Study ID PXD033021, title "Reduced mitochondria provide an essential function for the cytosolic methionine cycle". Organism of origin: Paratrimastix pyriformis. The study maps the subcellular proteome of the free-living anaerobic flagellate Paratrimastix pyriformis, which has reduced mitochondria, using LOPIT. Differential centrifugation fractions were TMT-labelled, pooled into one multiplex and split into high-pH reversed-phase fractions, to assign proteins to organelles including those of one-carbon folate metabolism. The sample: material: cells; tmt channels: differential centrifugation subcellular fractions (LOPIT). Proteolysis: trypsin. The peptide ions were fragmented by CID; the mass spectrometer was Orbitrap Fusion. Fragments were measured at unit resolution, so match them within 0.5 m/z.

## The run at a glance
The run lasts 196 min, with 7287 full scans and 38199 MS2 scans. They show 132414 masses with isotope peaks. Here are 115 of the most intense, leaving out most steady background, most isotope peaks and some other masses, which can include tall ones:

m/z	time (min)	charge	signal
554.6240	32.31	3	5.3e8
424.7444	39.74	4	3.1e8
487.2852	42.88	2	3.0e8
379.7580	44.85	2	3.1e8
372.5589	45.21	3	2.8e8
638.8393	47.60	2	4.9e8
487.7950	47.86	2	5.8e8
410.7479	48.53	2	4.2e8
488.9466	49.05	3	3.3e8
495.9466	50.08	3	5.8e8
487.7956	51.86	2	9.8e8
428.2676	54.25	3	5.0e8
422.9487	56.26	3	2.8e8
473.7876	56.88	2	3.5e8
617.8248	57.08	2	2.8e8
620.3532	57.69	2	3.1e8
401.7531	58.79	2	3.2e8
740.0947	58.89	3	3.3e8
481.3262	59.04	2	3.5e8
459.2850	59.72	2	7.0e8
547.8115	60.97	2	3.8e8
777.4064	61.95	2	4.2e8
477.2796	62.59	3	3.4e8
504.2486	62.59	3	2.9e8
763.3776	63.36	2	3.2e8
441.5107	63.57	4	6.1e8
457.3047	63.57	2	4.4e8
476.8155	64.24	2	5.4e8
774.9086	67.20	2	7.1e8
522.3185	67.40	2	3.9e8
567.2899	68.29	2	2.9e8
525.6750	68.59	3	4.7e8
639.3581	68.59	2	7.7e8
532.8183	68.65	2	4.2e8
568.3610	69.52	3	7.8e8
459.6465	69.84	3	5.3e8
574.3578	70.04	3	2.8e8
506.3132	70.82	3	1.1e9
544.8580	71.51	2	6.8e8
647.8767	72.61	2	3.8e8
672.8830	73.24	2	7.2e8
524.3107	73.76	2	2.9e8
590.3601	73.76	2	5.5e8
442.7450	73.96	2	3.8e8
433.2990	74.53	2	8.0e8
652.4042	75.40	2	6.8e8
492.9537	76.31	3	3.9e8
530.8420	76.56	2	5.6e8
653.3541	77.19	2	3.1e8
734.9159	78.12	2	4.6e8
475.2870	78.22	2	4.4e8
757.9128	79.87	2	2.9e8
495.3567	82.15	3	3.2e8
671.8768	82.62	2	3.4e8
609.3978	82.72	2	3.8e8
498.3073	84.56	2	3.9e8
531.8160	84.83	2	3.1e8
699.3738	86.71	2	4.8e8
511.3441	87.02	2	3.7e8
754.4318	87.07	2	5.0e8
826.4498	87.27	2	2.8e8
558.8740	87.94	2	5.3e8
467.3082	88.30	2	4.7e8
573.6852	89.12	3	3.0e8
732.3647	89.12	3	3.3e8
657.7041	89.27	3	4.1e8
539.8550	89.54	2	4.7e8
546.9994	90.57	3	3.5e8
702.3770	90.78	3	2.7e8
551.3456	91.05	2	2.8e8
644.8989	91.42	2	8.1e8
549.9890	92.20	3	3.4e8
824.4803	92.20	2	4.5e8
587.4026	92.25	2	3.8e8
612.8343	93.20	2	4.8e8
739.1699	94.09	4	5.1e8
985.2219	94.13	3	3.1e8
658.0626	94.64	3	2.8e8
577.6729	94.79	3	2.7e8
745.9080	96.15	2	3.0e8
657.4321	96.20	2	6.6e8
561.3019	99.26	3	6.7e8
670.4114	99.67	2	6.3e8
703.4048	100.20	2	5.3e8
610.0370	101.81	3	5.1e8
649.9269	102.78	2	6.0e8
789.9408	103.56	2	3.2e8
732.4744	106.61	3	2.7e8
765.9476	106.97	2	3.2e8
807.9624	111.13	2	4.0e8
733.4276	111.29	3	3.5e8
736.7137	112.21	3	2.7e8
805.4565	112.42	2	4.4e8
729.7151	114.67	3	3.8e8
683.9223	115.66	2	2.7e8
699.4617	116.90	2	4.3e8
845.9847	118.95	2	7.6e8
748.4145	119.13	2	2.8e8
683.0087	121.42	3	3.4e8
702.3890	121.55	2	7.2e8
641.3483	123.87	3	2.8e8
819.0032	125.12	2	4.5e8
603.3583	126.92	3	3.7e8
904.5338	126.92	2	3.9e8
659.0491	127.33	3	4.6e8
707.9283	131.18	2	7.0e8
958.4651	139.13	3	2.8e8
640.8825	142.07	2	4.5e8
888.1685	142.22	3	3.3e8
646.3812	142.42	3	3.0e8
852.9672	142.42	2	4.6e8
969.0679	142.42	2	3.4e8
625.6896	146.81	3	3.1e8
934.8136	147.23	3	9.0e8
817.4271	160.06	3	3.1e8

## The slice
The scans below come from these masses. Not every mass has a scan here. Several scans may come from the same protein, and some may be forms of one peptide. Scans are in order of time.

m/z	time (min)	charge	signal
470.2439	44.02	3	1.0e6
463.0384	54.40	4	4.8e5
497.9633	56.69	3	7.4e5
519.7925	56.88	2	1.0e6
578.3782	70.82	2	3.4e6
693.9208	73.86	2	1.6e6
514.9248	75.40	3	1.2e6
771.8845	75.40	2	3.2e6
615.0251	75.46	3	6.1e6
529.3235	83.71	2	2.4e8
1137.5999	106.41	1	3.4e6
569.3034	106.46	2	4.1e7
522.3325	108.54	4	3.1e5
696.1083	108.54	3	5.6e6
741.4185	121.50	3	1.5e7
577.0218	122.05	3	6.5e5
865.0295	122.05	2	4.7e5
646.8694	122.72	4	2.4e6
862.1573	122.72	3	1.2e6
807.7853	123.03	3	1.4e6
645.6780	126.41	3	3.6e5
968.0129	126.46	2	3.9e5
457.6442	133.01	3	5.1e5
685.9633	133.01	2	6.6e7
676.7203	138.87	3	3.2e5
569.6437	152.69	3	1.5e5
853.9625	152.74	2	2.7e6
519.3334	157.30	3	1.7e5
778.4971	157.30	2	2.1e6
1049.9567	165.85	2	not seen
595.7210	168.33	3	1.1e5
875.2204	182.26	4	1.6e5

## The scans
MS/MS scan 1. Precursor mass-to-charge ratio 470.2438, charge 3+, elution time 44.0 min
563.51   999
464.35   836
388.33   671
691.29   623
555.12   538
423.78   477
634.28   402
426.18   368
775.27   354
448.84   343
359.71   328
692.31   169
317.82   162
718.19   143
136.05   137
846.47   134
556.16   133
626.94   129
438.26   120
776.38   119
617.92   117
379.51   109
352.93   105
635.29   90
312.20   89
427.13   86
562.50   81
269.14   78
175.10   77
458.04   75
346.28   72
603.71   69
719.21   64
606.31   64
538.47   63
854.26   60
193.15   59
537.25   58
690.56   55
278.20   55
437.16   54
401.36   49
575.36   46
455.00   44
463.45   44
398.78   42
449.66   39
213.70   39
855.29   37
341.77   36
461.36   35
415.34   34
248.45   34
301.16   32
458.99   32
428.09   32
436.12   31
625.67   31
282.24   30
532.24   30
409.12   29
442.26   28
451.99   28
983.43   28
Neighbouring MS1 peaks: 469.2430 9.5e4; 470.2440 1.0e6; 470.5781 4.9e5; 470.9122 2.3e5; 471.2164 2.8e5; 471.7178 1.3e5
Likeliest peptide: [TMT6plex]-AYVAGYENHR
Confidence: 0.99
Could also be: none in contention
From: Tandem-95 repeat protein (PAPYR_5670, A0ABQ8UGV0)
Fragment assignments:
- imm(Y), 136.05
- y1, 175.10
- b1, 301.16
- y2, 312.20
- b4(2+), 317.82
- b5(2+), 346.28
- y5(2+), 359.71
- y6-18(2+) or y6-17(2+), 379.51
- y6(2+), 388.33
- y3-17, 409.12
- y7(2+), 423.78
- y3, 426.18
- y3 isotope, 427.13
- a2, 436.12
- y4-18, 537.25
- y4, 555.12
- y4 isotope, 556.16
- b3, 563.51
- b9(2+), 617.92
- b4, 634.28
- b4 isotope, 635.29
- b5, 691.29
- b5 isotope, 692.31
- y5, 718.19
- y5 isotope, 719.21
- y6, 775.27
- y6 isotope, 776.38
- y7, 846.47
- b6, 854.26
- b6 isotope, 855.29
- b7, 983.43

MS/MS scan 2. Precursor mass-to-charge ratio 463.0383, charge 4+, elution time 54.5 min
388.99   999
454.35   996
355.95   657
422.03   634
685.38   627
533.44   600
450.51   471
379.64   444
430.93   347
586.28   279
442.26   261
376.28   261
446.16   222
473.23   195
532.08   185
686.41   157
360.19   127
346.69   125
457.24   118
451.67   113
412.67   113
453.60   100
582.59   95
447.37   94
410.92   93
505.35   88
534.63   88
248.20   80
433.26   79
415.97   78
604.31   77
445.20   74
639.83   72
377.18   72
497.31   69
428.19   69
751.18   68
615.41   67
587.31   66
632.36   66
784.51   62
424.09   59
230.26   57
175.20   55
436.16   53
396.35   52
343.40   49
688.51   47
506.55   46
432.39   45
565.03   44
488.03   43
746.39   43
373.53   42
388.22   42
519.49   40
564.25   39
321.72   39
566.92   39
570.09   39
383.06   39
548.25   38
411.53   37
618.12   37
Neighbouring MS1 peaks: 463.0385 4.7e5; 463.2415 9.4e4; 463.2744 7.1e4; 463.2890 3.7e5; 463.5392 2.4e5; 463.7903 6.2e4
Likeliest peptide: [TMT6plex]-K[TMT6plex]FGHHVVIIGQR
Confidence: 0.85
Could also be: another sequence or form [0.15]
From: 40S ribosomal protein S7 (PAPYR_4824, A0ABQ8UJ93)
Fragment assignments:
- y1, 175.20
- y3, 360.19
- b6(3+), 388.99
- b7(3+) or y11(3+), 422.03
- y4, 473.23
- b5(2+), 533.44
- y5, 586.28
- y6, 685.38
- y6 isotope, 686.41
- y7, 784.51

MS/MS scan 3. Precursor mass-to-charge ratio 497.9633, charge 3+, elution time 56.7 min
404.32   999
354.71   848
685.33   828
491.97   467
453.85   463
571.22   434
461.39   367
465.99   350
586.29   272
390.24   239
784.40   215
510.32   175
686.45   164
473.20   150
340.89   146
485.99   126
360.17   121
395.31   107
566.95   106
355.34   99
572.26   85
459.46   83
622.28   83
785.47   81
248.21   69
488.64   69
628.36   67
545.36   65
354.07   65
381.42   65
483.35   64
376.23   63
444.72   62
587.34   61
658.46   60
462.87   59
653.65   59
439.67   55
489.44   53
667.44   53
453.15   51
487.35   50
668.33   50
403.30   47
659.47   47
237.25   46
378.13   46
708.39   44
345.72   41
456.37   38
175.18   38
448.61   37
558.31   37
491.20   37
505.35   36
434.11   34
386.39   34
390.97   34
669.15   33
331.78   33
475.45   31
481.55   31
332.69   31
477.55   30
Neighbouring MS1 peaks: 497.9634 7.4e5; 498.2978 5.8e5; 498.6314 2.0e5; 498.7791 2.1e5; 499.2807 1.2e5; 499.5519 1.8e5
Against scan 2, this peptide measures about 357.26 Da lighter. Recurring here: that scan's y1, y3, y4, y5, y6 and y7. Moved by the same mass, divided by the ion's charge: scan 2's b5(2+) to 354.71 (b4(2+) here).
Likeliest peptide: [TMT6plex]-FGHHVVIIGQR
Confidence: 0.99
Could also be: none in contention
From: 40S ribosomal protein S7 (PAPYR_4824, A0ABQ8UJ93)
Fragment assignments:
- y1, 175.18
- b4(2+), 354.71
- y3, 360.17
- b5-18(2+), 395.31
- b5(2+), 404.32
- b2, 434.11
- b6(2+), 453.85
- y8(2+), 461.39
- y4, 473.20
- precursor-18(3+), 491.97
- b7(2+), 510.32
- b8(2+), 566.95
- b3, 571.22
- b3 isotope, 572.26
- y5, 586.29
- y5 isotope, 587.34
- y6, 685.33
- y6 isotope, 686.45
- b4, 708.39
- y7, 784.40
- y7 isotope, 785.47

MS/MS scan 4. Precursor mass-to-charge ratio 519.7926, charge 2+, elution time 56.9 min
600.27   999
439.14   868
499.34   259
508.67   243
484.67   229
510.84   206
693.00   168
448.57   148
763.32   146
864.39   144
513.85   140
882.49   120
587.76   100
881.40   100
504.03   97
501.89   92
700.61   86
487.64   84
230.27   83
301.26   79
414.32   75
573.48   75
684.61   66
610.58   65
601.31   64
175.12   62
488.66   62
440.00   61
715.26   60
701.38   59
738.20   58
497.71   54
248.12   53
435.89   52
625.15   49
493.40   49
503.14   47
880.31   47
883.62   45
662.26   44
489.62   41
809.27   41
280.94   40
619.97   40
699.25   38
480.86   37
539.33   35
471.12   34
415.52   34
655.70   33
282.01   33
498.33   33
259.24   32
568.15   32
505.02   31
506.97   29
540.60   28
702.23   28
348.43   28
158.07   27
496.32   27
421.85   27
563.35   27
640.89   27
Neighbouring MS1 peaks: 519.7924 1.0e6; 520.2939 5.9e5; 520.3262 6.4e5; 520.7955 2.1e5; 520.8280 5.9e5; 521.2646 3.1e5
Likeliest peptide: [TMT6plex]-AIADYTR
Confidence: 0.95
Could also be: none in contention
From: Polypeptide N-acetylglucosaminyltransferase (PAPYR_680, A0ABQ8UU74)
Fragment assignments:
- y1-17, 158.07
- y1, 175.12
- b1, 301.26
- b2, 414.32
- y3, 439.14
- y3 isotope, 440.00
- precursor-18(2+), 510.84
- b4, 600.27
- b4 isotope, 601.31
- y5, 625.15
- b5, 763.32
- b6, 864.39

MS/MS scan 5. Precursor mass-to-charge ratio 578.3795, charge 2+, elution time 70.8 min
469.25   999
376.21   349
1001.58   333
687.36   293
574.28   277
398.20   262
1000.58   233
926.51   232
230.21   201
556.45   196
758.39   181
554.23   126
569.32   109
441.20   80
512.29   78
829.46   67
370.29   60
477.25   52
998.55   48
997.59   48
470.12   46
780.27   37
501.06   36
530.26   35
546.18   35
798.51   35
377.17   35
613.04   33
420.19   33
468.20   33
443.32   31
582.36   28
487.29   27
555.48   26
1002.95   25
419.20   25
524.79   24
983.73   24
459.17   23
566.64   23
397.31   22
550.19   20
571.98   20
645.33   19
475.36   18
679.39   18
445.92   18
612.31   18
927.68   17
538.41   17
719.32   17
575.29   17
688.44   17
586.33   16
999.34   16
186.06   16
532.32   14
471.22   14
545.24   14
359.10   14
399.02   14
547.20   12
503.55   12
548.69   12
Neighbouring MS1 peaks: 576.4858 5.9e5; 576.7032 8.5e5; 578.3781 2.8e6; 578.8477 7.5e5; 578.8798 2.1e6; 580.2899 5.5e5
Likeliest peptide: [TMT6plex]-PAALPTK[TMT6plex]
Confidence: 0.99
Could also be: none in contention
From: Tandem-95 repeat protein (PAPYR_5670, A0ABQ8UGV0)
Fragment assignments:
- a2, 370.29
- y1, 376.21
- y1 isotope, 377.17
- b2, 398.20
- b2 isotope, 399.02
- a3, 441.20
- y2-18, 459.17
- b3, 469.25
- b3 isotope, 470.12
- y2, 477.25
- a4, 554.23
- precursor-18(2+), 569.32
- y3, 574.28
- y3 isotope, 575.29
- b4, 582.36
- b5, 679.39
- y4, 687.36
- y4 isotope, 688.44
- y5, 758.39
- b6, 780.27
- y6, 829.46

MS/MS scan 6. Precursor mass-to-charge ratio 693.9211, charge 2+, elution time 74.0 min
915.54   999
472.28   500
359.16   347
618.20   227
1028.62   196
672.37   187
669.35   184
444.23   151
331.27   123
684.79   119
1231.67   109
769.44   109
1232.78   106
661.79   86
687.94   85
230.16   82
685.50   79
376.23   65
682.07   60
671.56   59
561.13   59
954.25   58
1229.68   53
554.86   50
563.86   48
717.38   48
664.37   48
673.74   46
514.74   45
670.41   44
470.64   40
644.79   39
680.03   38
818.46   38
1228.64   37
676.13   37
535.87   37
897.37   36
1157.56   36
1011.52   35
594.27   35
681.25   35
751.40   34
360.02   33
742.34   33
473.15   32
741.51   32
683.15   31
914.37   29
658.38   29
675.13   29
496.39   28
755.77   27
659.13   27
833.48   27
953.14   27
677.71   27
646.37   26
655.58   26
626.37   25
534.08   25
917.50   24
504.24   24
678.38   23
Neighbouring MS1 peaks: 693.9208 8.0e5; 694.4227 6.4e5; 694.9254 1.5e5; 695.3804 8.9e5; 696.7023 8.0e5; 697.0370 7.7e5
Likeliest peptide: [TMT6plex]-EIPTVGGQK[TMT6plex]
Confidence: 0.99
Could also be: none in contention
From: 40S ribosomal protein S7 (PAPYR_4824, A0ABQ8UJ93)
Fragment assignments:
- a1, 331.27
- b1, 359.16
- b1 isotope, 360.02
- y1, 376.23
- a2, 444.23
- b2, 472.28
- b2 isotope, 473.15
- y2, 504.24
- y4, 618.20
- b4, 670.41
- precursor-18(2+), 684.79
- y5, 717.38
- b5-18, 751.40
- b5, 769.44
- y6, 818.46
- y7, 915.54
- y8, 1028.62

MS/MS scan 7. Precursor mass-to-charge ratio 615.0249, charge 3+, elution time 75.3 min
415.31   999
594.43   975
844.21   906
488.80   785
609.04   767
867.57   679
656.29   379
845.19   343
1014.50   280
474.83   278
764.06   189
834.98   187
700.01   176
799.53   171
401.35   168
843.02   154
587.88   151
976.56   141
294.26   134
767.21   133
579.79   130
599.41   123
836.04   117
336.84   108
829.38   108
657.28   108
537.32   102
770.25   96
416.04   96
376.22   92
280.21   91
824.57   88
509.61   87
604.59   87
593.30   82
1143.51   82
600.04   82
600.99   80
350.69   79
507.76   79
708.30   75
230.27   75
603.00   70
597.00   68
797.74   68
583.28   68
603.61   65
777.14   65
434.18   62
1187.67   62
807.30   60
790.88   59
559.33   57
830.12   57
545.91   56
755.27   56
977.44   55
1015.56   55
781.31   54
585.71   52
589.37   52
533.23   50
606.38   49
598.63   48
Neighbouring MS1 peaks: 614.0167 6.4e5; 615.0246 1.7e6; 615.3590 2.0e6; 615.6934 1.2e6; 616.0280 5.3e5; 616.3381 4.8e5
Likeliest peptide: [TMT6plex]-K[TMT6plex]IEFPNPNQAAR
Confidence: 0.99
Could also be: none in contention
From: 26S proteasome regulatory subunit 8 (PAPYR_6865, A0ABQ8UED2)
Fragment assignments:
- y5(2+), 280.21
- b1(2+), 294.26
- b2(2+), 350.69
- b3(2+), 415.31
- y8(2+), 434.18
- b4(2+), 488.80
- y9(2+), 507.76
- b5(2+), 537.32
- b6(2+), 594.43
- precursor-18(3+), 609.04
- y6, 656.29
- y6 isotope, 657.28
- b8(2+), 700.01
- b9(2+), 764.06
- y7, 770.25
- b10(2+), 799.53
- b3, 829.38
- b11(2+), 834.98
- y8, 867.57
- b4, 976.56
- b4 isotope, 977.44
- y9, 1014.50
- y9 isotope, 1015.56
- y10, 1143.51
- b6, 1187.67

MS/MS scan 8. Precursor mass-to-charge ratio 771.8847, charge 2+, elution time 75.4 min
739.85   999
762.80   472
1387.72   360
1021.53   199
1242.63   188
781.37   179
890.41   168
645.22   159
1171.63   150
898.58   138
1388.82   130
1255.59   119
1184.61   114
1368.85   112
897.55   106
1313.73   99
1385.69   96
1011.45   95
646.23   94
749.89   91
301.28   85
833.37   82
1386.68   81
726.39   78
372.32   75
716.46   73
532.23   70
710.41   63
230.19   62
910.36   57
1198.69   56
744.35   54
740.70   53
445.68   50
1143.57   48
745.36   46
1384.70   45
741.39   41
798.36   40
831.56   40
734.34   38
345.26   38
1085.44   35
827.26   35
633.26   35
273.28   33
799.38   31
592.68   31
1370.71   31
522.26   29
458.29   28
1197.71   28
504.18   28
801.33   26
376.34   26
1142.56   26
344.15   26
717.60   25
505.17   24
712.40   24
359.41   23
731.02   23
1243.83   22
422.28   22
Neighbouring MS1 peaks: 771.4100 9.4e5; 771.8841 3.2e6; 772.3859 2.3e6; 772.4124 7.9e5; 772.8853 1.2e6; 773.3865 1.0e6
Likeliest peptide: [TMT6plex]-AAC[Carbamidomethyl]TEAGMYALR
Confidence: 0.99
Could also be: none in contention
From: 26S proteasome regulatory subunit 8 (PAPYR_6865, A0ABQ8UED2)
Fragment assignments:
- a1, 273.28
- b1, 301.28
- y3, 359.41
- b2, 372.32
- y4, 522.26
- b3, 532.23
- b4, 633.26
- y6, 710.41
- a5, 734.34
- b5-18, 744.35
- precursor-18(2+), 762.80
- y7, 781.37
- b6, 833.37
- b7, 890.41
- y9, 1011.45
- b8, 1021.53
- y10, 1171.63
- b9, 1184.61
- y11, 1242.63
- y11 isotope, 1243.83
- b10, 1255.59
- b11, 1368.85

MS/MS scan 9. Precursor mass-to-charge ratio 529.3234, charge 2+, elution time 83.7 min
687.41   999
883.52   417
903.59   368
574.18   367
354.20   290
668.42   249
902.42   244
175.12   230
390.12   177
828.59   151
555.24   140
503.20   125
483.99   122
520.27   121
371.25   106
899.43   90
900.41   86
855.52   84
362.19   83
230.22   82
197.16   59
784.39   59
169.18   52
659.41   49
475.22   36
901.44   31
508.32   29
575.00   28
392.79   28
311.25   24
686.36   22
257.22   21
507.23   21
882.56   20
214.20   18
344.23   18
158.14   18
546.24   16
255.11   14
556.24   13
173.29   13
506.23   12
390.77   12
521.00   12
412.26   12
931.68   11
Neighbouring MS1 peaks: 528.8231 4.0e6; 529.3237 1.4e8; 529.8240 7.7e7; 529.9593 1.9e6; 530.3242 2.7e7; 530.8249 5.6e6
Likeliest peptide: [TMT6plex]-C[Carbamidomethyl]LALPVR
Confidence: 0.99
Could also be: none in contention
From: 40S ribosomal protein S7 (PAPYR_4824, A0ABQ8UJ93)
Fragment assignments:
- y1, 175.12
- y2-17, 257.22
- y3-17, 354.20
- a1, 362.19
- y3, 371.25
- b1, 390.12
- a2, 475.22
- y4, 483.99
- b2, 503.20
- precursor-18(2+), 520.27
- y5, 555.24
- b3, 574.18
- b3 isotope, 575.00
- a4, 659.41
- y6, 668.42
- b4, 687.41
- b5, 784.39
- a6, 855.52
- b6, 883.52

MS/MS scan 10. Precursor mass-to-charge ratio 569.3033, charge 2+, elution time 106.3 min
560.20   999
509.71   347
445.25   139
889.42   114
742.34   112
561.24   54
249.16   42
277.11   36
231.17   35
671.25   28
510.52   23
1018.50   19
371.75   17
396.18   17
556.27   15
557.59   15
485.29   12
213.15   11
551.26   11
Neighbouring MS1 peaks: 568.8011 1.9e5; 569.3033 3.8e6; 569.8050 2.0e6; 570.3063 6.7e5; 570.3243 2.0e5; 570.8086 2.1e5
Likeliest peptide: [TMT6plex]-GVVADAFET
Confidence: 0.99
Could also be: none in contention
From: 40S ribosomal protein S7 (PAPYR_4824, A0ABQ8UJ93)
Fragment assignments:
- y2-18, 231.17
- y2, 249.16
- y3, 396.18
- b3, 485.29
- b4, 556.27
- precursor-18(2+), 560.20
- b5, 671.25
- b6, 742.34
- b7, 889.42
- b8, 1018.50

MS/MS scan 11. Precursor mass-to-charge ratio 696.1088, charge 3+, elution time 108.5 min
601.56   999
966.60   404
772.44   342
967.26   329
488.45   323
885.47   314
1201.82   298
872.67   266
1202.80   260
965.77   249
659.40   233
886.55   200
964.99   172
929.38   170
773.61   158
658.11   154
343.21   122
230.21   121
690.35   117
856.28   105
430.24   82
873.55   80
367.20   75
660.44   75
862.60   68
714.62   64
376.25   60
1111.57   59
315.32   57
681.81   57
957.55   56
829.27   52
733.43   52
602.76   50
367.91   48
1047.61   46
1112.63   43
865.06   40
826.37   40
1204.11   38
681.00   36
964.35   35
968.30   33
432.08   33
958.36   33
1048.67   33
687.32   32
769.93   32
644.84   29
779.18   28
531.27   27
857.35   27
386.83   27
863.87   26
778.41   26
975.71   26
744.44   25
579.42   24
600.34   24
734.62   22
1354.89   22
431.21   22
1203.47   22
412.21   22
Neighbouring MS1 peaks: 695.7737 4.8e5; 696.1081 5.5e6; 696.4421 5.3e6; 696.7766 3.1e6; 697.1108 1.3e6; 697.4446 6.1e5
Likeliest peptide: [TMT6plex]-ISTQLIPELEK[TMT6plex]K[TMT6plex]
Confidence: 0.99
Could also be: none in contention
From: 40S ribosomal protein S7 (PAPYR_4824, A0ABQ8UJ93)
Fragment assignments:
- a1, 315.32
- b1, 343.21
- y2(2+), 367.20
- y1, 376.25
- b2-18, 412.21
- b2, 430.24
- b2 isotope, 431.21
- y4(2+), 488.45
- b3, 531.27
- y6(2+), 601.56
- y7(2+), 658.11
- b4, 659.40
- b4 isotope, 660.44
- precursor-18(3+), 690.35
- y8(2+), 714.62
- y2, 733.43
- y2 isotope, 734.62
- a5, 744.44
- b5, 772.44
- b5 isotope, 773.61
- y9(2+), 778.41
- b11(2+), 856.28
- y3, 862.60
- y11(2+), 872.67
- b6, 885.47
- b6 isotope, 886.55
- y4-18, 957.55
- y4-18 isotope, 958.36
- y4, 975.71
- b8, 1111.57
- b8 isotope, 1112.63
- y6, 1201.82
- y6 isotope, 1202.80

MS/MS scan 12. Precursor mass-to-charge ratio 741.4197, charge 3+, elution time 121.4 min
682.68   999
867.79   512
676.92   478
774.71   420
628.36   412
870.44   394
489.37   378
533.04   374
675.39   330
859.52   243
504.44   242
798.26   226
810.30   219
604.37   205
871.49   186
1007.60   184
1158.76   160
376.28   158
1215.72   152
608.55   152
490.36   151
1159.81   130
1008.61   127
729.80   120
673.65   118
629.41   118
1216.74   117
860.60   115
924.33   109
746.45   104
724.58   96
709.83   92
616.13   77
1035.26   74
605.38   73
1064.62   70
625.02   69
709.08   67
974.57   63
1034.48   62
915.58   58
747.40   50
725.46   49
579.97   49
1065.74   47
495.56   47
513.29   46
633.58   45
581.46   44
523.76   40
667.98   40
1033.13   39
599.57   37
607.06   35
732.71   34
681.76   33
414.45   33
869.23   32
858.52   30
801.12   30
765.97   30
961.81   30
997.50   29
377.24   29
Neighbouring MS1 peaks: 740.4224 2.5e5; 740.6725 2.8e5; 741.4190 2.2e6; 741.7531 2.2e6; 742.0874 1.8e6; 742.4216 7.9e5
Likeliest peptide: [TMT6plex]-ALVDLEHGPSDLAADLK[TMT6plex]
Confidence: 0.99
Could also be: none in contention
From: 40S ribosomal protein S7 (PAPYR_4824, A0ABQ8UJ93)
Fragment assignments:
- y1, 376.28
- y1 isotope, 377.24
- y2, 489.37
- y2 isotope, 490.36
- b7(2+), 504.44
- b3, 513.29
- b8-18(2+), 523.76
- b8(2+), 533.04
- y9(2+), 579.97
- b9(2+), 581.46
- y3, 604.37
- y3 isotope, 605.38
- y10(2+), 608.55
- b10(2+), 625.02
- b4, 628.36
- b4 isotope, 629.41
- y4, 675.39
- y11(2+), 676.92
- b11(2+), 682.68
- b12-18(2+), 729.80
- y5, 746.45
- y5 isotope, 747.40
- b13(2+), 774.71
- y13(2+), 798.26
- b14(2+), 810.30
- b15-18(2+), 858.52
- y6, 859.52
- y6 isotope, 860.60
- b15(2+), 867.79
- b6, 870.44
- b6 isotope, 871.49
- b16(2+), 924.33
- y7, 974.57
- b7, 1007.60
- b7 isotope, 1008.61
- b8, 1064.62
- b8 isotope, 1065.74
- y9, 1158.76
- y9 isotope, 1159.81
- y10, 1215.72
- y10 isotope, 1216.74

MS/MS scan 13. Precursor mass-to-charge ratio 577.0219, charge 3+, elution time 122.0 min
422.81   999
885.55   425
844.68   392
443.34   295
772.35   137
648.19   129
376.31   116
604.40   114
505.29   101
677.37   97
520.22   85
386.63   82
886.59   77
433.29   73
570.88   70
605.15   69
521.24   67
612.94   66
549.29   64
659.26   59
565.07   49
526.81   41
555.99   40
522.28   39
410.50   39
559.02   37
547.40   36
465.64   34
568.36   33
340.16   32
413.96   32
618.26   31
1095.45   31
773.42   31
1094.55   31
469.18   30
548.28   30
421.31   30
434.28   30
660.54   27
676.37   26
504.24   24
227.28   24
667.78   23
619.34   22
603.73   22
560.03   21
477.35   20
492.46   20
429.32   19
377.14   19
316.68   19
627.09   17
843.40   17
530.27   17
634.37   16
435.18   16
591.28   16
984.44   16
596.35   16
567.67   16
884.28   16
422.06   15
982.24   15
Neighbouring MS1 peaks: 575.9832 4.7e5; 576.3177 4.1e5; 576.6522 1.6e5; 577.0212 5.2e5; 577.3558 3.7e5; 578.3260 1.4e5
Compared with scan 11, this peptide measures about 357.26 Da lighter. Shared peaks include scan 11's b4, b5, b6 and y1. Shifted by that mass, divided by the ion's charge: that scan's b11(2+) to 677.37 (b10(2+) here), y3 to 505.29 (y2 here), y4 to 618.26 (y3 here), y6 to 844.68 (y5 here), y6(2+) to 422.81 (y5(2+) here).
Likeliest peptide: [TMT6plex]-ISTQLIPELEK[TMT6plex]
Confidence: 0.99
Could also be: none in contention
From: 40S ribosomal protein S7 (PAPYR_4824, A0ABQ8UJ93)
Fragment assignments:
- y1, 376.31
- y1 isotope, 377.14
- b5(2+), 386.63
- y5(2+), 422.81
- b6(2+), 443.34
- y2, 505.29
- b9(2+), 612.94
- y3, 618.26
- b4, 659.26
- b10(2+), 677.37
- b5, 772.35
- b5 isotope, 773.42
- y5, 844.68
- b6, 885.55
- b6 isotope, 886.59

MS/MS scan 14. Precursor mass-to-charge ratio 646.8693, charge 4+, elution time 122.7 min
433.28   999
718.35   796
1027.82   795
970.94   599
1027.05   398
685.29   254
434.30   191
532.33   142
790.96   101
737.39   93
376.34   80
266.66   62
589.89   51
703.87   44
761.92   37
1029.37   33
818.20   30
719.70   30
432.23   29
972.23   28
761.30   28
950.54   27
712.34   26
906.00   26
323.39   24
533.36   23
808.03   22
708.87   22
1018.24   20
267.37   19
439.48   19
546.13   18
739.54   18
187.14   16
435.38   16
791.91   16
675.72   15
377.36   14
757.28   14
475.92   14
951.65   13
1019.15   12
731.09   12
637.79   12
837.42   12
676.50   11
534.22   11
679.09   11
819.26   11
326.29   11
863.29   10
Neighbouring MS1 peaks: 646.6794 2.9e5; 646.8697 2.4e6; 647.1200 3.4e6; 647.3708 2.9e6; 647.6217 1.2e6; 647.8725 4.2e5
Likeliest peptide: TLTAIHEAILDDIAHPVEIVGK[TMT6plex]
Confidence: 0.99
Could also be: none in contention
From: 40S ribosomal protein S7 (PAPYR_4824, A0ABQ8UJ93)
Fragment assignments:
- y3(2+), 266.66
- y4(2+), 323.39
- y1, 376.34
- y1 isotope, 377.36
- y2, 433.28
- y2 isotope, 434.30
- y3, 532.33
- y3 isotope, 533.36
- b19(3+), 685.29
- b20(3+), 718.35
- b21(3+), 737.39
- y12(2+), 761.92
- y20(3+), 790.96
- b15(2+), 808.03
- y13(2+), 818.20
- b17(2+), 906.00
- b9, 950.54
- b9 isotope, 951.65
- b18(2+), 970.94
- b19-18(2+), 1018.24
- b19(2+), 1027.05

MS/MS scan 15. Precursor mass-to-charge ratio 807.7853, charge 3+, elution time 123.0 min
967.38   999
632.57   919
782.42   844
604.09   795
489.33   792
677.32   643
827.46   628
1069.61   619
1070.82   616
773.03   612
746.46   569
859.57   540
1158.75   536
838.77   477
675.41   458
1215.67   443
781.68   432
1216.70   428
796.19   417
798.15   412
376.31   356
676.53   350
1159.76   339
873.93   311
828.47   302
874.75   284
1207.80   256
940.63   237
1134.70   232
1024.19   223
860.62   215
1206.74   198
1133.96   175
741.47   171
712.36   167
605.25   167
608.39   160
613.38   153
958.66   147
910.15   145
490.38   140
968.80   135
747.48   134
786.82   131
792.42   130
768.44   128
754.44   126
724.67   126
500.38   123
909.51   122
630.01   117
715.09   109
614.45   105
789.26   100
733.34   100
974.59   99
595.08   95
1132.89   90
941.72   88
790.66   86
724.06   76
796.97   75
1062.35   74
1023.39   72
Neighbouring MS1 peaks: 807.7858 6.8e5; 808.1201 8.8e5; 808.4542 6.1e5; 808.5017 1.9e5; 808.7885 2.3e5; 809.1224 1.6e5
Compared with scan 12, the neutral mass is about 199.10 Da heavier. The peaks in common include scan 12's y5, y6, y7, y9, y10, y10(2+), y11(2+) and y13(2+). Shifted by that mass, divided by the ion's charge: scan 12's b3 to 712.36 (b5 here), b4 to 827.46 (b6 here), b6 to 1069.61 (b8 here), b7 to 1206.74 (b9 here), b7(2+) to 604.09 (b9(2+) here).
Likeliest peptide: [TMT6plex]-AQALVDLEHGPSDLAADLK[TMT6plex]
Confidence: 0.99
Could also be: none in contention
From: 40S ribosomal protein S7 (PAPYR_4824, A0ABQ8UJ93)
Fragment assignments:
- y1, 376.31
- y2, 489.33
- y2 isotope, 490.38
- b3, 500.38
- b9(2+), 604.09
- y10(2+), 608.39
- b4, 613.38
- b10(2+), 632.57
- y4, 675.41
- y11(2+), 677.32
- b5, 712.36
- b12(2+), 724.67
- y12(2+), 741.47
- y5, 746.46
- y5 isotope, 747.48
- b13-18(2+), 773.03
- y13(2+), 798.15
- b6, 827.46
- b6 isotope, 828.47
- b14(2+), 838.77
- y6, 859.57
- y6 isotope, 860.62
- b15(2+), 873.93
- b16(2+), 909.51
- b7, 940.63
- b7 isotope, 941.72
- b17(2+), 967.38
- y7, 974.59
- b18(2+), 1023.39
- b8, 1069.61
- y9, 1158.75
- y9 isotope, 1159.76
- b9, 1206.74
- y10, 1215.67
- y10 isotope, 1216.70

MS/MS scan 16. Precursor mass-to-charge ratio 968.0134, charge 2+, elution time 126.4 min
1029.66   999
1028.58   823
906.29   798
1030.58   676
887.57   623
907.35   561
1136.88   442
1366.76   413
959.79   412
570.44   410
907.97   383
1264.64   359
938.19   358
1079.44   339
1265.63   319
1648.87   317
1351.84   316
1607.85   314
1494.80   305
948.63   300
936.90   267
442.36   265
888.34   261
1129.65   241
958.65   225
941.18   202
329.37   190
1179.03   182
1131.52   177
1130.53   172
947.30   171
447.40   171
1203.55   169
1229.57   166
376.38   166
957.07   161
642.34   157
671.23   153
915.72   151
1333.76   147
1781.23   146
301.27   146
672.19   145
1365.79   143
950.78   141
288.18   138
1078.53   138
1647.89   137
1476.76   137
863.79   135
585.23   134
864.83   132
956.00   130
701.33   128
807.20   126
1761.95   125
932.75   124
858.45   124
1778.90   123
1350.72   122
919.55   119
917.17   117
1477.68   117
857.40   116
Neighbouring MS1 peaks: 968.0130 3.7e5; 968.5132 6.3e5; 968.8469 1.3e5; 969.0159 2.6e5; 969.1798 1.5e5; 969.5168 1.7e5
Likeliest peptide: [TMT6plex]-VLQTWGDSSFPAELR
Confidence: 0.99
Could also be: none in contention
From: C9orf72-like protein family (PAPYR_4402, A0ABQ8UKA9)
Fragment assignments:
- y2, 288.18
- a1, 301.27
- b1, 329.37
- b2, 442.36
- b3, 570.44
- y5, 585.23
- b5, 857.40
- b7, 1029.66
- b7 isotope, 1030.58
- y10, 1078.53
- b9, 1203.55
- y11, 1264.64
- y11 isotope, 1265.63
- b10-17, 1333.76
- b10, 1350.72
- y12, 1365.79
- y13-17, 1476.76
- y13-17 isotope, 1477.68
- b13, 1647.89

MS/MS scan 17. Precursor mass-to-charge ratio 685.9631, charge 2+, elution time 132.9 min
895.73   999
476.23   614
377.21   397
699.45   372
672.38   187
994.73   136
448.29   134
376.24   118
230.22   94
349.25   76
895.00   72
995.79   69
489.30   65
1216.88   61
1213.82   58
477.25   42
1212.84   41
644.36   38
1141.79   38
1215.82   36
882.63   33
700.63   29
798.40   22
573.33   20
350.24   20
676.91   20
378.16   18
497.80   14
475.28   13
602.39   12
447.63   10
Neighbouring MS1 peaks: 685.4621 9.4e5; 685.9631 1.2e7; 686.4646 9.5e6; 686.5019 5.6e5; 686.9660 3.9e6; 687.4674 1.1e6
Likeliest peptide: [TMT6plex]-FVPVPLLK[TMT6plex]
Confidence: 0.99
Could also be: none in contention
From: 40S ribosomal protein S7 (PAPYR_4824, A0ABQ8UJ93)
Fragment assignments:
- a1, 349.25
- y1, 376.24
- b1, 377.21
- b1 isotope, 378.16
- a2, 448.29
- b2, 476.23
- b2 isotope, 477.25
- y2, 489.30
- b3, 573.33
- y3, 602.39
- a4, 644.36
- b4, 672.38
- y4, 699.45
- y4 isotope, 700.63
- y5, 798.40
- b6, 882.63
- y6, 895.73
- y7, 994.73
- y7 isotope, 995.79

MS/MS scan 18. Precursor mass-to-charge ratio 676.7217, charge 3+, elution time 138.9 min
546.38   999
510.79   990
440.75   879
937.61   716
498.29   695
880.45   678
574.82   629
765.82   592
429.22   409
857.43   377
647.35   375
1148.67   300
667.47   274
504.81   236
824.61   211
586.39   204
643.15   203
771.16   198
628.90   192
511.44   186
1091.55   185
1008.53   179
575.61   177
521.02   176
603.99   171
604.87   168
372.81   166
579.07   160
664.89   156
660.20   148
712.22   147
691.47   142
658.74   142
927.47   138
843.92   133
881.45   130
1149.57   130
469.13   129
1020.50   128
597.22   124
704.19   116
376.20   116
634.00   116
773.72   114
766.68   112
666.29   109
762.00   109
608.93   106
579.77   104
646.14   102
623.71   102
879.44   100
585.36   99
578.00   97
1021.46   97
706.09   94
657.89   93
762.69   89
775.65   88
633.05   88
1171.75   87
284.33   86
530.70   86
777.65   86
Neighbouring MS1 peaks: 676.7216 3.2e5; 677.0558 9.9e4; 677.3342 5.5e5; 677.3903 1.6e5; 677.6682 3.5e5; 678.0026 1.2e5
Likeliest peptide: [TMT6plex]-AAFQPLYAGPADVPLLR
Confidence: 0.99
Could also be: none in contention
From: PH domain-containing protein (PAPYR_3037, A0ABQ8UTV2)
Fragment assignments:
- b6(2+), 429.22
- y8(2+), 440.75
- y9(2+), 469.13
- y4, 498.29
- y10(2+), 504.81
- b7(2+), 510.79
- b8(2+), 546.38
- b9(2+), 574.82
- y11(2+), 586.39
- y5, 597.22
- y12(2+), 643.15
- b4, 647.35
- b11(2+), 658.74
- y13(2+), 691.47
- b13(2+), 765.82
- b6, 857.43
- y8, 880.45
- y8 isotope, 881.45
- b16(2+), 927.47
- y9, 937.61
- y10, 1008.53
- b7, 1020.50
- b7 isotope, 1021.46
- b8, 1091.55
- b9, 1148.67
- b9 isotope, 1149.57

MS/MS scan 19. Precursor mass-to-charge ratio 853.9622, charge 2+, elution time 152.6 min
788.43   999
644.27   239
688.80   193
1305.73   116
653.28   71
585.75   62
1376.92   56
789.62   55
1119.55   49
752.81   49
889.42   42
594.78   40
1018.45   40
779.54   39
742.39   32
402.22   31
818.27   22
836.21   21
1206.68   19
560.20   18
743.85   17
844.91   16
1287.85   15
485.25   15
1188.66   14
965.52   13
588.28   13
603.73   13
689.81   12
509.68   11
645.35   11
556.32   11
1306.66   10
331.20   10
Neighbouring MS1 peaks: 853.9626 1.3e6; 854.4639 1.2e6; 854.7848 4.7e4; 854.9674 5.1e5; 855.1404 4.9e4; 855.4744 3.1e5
Compared with scan 10, the neutral mass is about 569.32 Da heavier. The peaks in common include that scan's b6 and b7. Moved by the same mass: that scan's y2 to 818.27 (y8 here).
Likeliest peptide: [TMT6plex]-GVVADAFETSVAQAL
Confidence: 0.99
Could also be: none in contention
From: 40S ribosomal protein S7 (PAPYR_4824, A0ABQ8UJ93)
Fragment assignments:
- y3, 331.20
- y4, 402.22
- y6, 588.28
- b5-18, 653.28
- b6, 742.39
- y8, 818.27
- b7, 889.42
- b9, 1119.55
- b11, 1305.73
- b11 isotope, 1306.66
- b12, 1376.92

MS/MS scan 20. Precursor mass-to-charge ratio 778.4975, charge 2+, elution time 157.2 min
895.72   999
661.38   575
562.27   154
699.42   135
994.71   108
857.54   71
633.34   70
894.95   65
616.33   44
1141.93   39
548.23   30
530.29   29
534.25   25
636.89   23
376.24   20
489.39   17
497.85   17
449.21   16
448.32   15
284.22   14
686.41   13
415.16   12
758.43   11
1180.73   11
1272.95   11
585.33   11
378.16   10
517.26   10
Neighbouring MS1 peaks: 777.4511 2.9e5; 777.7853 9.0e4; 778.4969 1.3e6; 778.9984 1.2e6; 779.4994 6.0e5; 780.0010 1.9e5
Compared with scan 17, this peptide measures about 185.07 Da heavier. Recurring here: scan 17's y1, y2, y4, y6 and y7. Moved by the same mass: that scan's b1 to 562.27 (b5 here), b2 to 661.38 (b6 here), b3 to 758.43 (b7 here), b4 to 857.54 (b8 here).
Likeliest peptide: ALVMFVPVPLLK[TMT6plex]
Confidence: 0.99
Could also be: none in contention
From: 40S ribosomal protein S7 (PAPYR_4824, A0ABQ8UJ93)
Fragment assignments:
- b3, 284.22
- y1, 376.24
- y2, 489.39
- a5, 534.25
- b5, 562.27
- a6, 633.34
- y9(2+), 636.89
- b6, 661.38
- y4, 699.42
- b7, 758.43
- b8, 857.54
- y6, 895.72
- y7, 994.71
- y8, 1141.93
- b11, 1180.73

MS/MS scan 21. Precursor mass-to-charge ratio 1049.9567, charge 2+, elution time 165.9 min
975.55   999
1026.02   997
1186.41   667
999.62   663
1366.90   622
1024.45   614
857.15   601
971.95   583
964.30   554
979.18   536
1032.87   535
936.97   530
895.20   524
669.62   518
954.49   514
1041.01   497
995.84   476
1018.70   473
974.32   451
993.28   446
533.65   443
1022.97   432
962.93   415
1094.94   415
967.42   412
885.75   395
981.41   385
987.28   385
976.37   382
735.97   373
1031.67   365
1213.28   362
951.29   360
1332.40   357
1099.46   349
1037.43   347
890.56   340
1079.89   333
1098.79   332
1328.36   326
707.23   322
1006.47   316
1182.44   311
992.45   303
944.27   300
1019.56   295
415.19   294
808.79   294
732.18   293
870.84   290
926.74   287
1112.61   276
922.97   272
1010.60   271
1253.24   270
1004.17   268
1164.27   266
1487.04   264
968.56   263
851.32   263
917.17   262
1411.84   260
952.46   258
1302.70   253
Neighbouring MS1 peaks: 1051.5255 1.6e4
Likeliest peptide: no confident match

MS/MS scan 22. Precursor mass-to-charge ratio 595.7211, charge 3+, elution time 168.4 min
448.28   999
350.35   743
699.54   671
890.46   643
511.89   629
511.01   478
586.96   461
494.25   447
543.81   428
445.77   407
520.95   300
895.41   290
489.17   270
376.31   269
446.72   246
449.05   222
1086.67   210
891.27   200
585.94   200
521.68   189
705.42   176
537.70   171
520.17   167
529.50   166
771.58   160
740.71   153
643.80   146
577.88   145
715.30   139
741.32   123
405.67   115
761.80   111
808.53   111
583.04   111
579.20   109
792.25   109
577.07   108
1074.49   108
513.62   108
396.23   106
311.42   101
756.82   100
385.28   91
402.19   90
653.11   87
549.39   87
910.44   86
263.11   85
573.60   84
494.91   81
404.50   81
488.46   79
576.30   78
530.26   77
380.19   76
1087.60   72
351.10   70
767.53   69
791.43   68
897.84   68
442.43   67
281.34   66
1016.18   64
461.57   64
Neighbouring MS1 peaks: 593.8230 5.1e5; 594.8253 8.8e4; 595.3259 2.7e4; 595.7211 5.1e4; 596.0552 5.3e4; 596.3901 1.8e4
Compared with scan 20, the neutral mass is about 229.16 Da heavier. Recurring here: scan 20's y1, y4 and y6. Moved by the same mass: scan 20's b5 to 791.43, b6 to 890.46, b8 to 1086.67.
Likeliest peptide: [TMT6plex]-ALVMFVPVPLLK[TMT6plex]
Confidence: 0.99
Could also be: none in contention
From: 40S ribosomal protein S7 (PAPYR_4824, A0ABQ8UJ93)
Fragment assignments:
- y4(2+), 350.35
- y1, 376.31
- b2-18 or b5(2+), 396.23
- b6(2+), 445.77
- y6(2+), 448.28
- b7(2+), 494.25
- b8(2+), 543.81
- y4, 699.54
- b11(2+), 705.42
- b5, 791.43
- b6, 890.46
- b6 isotope, 891.27
- y6, 895.41
- b8, 1086.67
- b8 isotope, 1087.60

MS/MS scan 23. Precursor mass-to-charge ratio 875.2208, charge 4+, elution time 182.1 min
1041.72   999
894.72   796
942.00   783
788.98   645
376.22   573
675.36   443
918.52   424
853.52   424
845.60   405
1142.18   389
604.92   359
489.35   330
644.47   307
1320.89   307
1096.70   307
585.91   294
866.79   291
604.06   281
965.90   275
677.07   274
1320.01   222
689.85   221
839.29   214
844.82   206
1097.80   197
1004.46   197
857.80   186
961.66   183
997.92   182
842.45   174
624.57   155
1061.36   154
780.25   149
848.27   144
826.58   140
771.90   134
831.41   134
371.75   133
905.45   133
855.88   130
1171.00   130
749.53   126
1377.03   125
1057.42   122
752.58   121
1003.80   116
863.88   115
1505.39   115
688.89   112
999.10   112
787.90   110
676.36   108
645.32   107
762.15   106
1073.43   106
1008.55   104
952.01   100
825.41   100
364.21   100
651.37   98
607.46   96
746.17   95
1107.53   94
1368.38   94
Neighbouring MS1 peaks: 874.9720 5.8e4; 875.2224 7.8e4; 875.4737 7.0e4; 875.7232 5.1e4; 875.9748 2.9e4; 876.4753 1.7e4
Likeliest peptide: [TMT6plex]-GVVADAFETSVAQALVDLEHGPSDLAADLK[TMT6plex] isolated at M+1
Confidence: 0.90
Could also be: none in contention
From: 40S ribosomal protein S7 (PAPYR_4824, A0ABQ8UJ93)
Fragment assignments:
- y1, 376.22
- y2, 489.35
- y4, 675.36
- y4 isotope, 676.36
- y11(2+), 677.07
- y5, 746.17
- y6-17, 842.45
- b15(2+), 844.82
- b16(2+), 894.72
- y15(2+), 905.45
- b17(2+), 952.01
- y16(2+), 961.66
- b18(2+), 1008.55
- y18(2+) or y8, 1061.36
- b19(2+), 1073.43
- y19(2+), 1096.70
- b24(2+), 1320.01

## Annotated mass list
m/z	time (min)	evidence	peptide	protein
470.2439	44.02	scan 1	[TMT6plex]-AYVAGYENHR	Tandem-95 repeat protein (A0ABQ8UGV0)
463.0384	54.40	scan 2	[TMT6plex]-K[TMT6plex]FGHHVVIIGQR	40S ribosomal protein S7 (A0ABQ8UJ93)
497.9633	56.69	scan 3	[TMT6plex]-FGHHVVIIGQR	40S ribosomal protein S7 (A0ABQ8UJ93)
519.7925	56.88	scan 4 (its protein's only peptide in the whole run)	[TMT6plex]-AIADYTR	Polypeptide N-acetylglucosaminyltransferase (A0ABQ8UU74) (rests on one peptide)
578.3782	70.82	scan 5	[TMT6plex]-PAALPTK[TMT6plex]	Tandem-95 repeat protein (A0ABQ8UGV0)
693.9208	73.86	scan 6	[TMT6plex]-EIPTVGGQK[TMT6plex]	40S ribosomal protein S7 (A0ABQ8UJ93)
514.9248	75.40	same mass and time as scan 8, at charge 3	[TMT6plex]-AAC[Carbamidomethyl]TEAGMYALR	26S proteasome regulatory subunit 8 (A0ABQ8UED2)
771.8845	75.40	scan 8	[TMT6plex]-AAC[Carbamidomethyl]TEAGMYALR	26S proteasome regulatory subunit 8 (A0ABQ8UED2)
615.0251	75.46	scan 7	[TMT6plex]-K[TMT6plex]IEFPNPNQAAR	26S proteasome regulatory subunit 8 (A0ABQ8UED2)
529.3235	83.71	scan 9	[TMT6plex]-C[Carbamidomethyl]LALPVR	40S ribosomal protein S7 (A0ABQ8UJ93)
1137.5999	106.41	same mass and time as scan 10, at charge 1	[TMT6plex]-GVVADAFET	40S ribosomal protein S7 (A0ABQ8UJ93)
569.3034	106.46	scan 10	[TMT6plex]-GVVADAFET	40S ribosomal protein S7 (A0ABQ8UJ93)
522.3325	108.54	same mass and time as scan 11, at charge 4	[TMT6plex]-ISTQLIPELEK[TMT6plex]K[TMT6plex]	40S ribosomal protein S7 (A0ABQ8UJ93)
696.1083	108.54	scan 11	[TMT6plex]-ISTQLIPELEK[TMT6plex]K[TMT6plex]	40S ribosomal protein S7 (A0ABQ8UJ93)
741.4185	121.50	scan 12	[TMT6plex]-ALVDLEHGPSDLAADLK[TMT6plex]	40S ribosomal protein S7 (A0ABQ8UJ93)
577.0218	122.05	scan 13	[TMT6plex]-ISTQLIPELEK[TMT6plex]	40S ribosomal protein S7 (A0ABQ8UJ93)
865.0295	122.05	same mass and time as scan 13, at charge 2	[TMT6plex]-ISTQLIPELEK[TMT6plex]	40S ribosomal protein S7 (A0ABQ8UJ93)
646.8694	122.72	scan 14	TLTAIHEAILDDIAHPVEIVGK[TMT6plex]	40S ribosomal protein S7 (A0ABQ8UJ93)
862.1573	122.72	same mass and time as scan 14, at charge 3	TLTAIHEAILDDIAHPVEIVGK[TMT6plex]	40S ribosomal protein S7 (A0ABQ8UJ93)
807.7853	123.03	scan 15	[TMT6plex]-AQALVDLEHGPSDLAADLK[TMT6plex]	40S ribosomal protein S7 (A0ABQ8UJ93)
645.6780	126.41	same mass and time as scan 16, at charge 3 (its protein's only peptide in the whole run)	[TMT6plex]-VLQTWGDSSFPAELR	C9orf72-like protein family (A0ABQ8UKA9) (rests on one peptide)
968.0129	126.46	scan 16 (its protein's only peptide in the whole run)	[TMT6plex]-VLQTWGDSSFPAELR	C9orf72-like protein family (A0ABQ8UKA9) (rests on one peptide)
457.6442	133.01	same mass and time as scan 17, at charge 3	[TMT6plex]-FVPVPLLK[TMT6plex]	40S ribosomal protein S7 (A0ABQ8UJ93)
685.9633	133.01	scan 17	[TMT6plex]-FVPVPLLK[TMT6plex]	40S ribosomal protein S7 (A0ABQ8UJ93)
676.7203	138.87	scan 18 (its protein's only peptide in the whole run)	[TMT6plex]-AAFQPLYAGPADVPLLR	PH domain-containing protein (A0ABQ8UTV2) (rests on one peptide)
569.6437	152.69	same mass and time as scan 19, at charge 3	[TMT6plex]-GVVADAFETSVAQAL	40S ribosomal protein S7 (A0ABQ8UJ93)
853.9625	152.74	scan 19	[TMT6plex]-GVVADAFETSVAQAL	40S ribosomal protein S7 (A0ABQ8UJ93)
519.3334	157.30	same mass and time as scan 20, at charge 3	ALVMFVPVPLLK[TMT6plex]	40S ribosomal protein S7 (A0ABQ8UJ93)
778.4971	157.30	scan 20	ALVMFVPVPLLK[TMT6plex]	40S ribosomal protein S7 (A0ABQ8UJ93)
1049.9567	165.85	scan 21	unassigned	-
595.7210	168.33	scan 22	[TMT6plex]-ALVMFVPVPLLK[TMT6plex]	40S ribosomal protein S7 (A0ABQ8UJ93)
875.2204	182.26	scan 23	[TMT6plex]-GVVADAFETSVAQALVDLEHGPSDLAADLK[TMT6plex] isolated at M+1	40S ribosomal protein S7 (A0ABQ8UJ93)

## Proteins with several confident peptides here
- Scans 1 and 5: 2 peptides of Tandem-95 repeat protein (PAPYR_5670, A0ABQ8UGV0). These scans cover residues 33-39 and 138-147 of its 1789 residues.
- Scans 2, 3, 6, 9, 10, 11, 12, 13, 14, 15, 17, 19, 20, 22 and 23: 14 peptides of 40S ribosomal protein S7 (PAPYR_4824, A0ABQ8UJ93). These scans cover residues 13-42, 51-71, 76-98, 100-106 and 119-140 of its 189 residues.
- Scans 7 and 8: 2 peptides of 26S proteasome regulatory subunit 8 (PAPYR_6865, A0ABQ8UED2). These scans cover residues 295-306 and 342-353 of its 387 residues.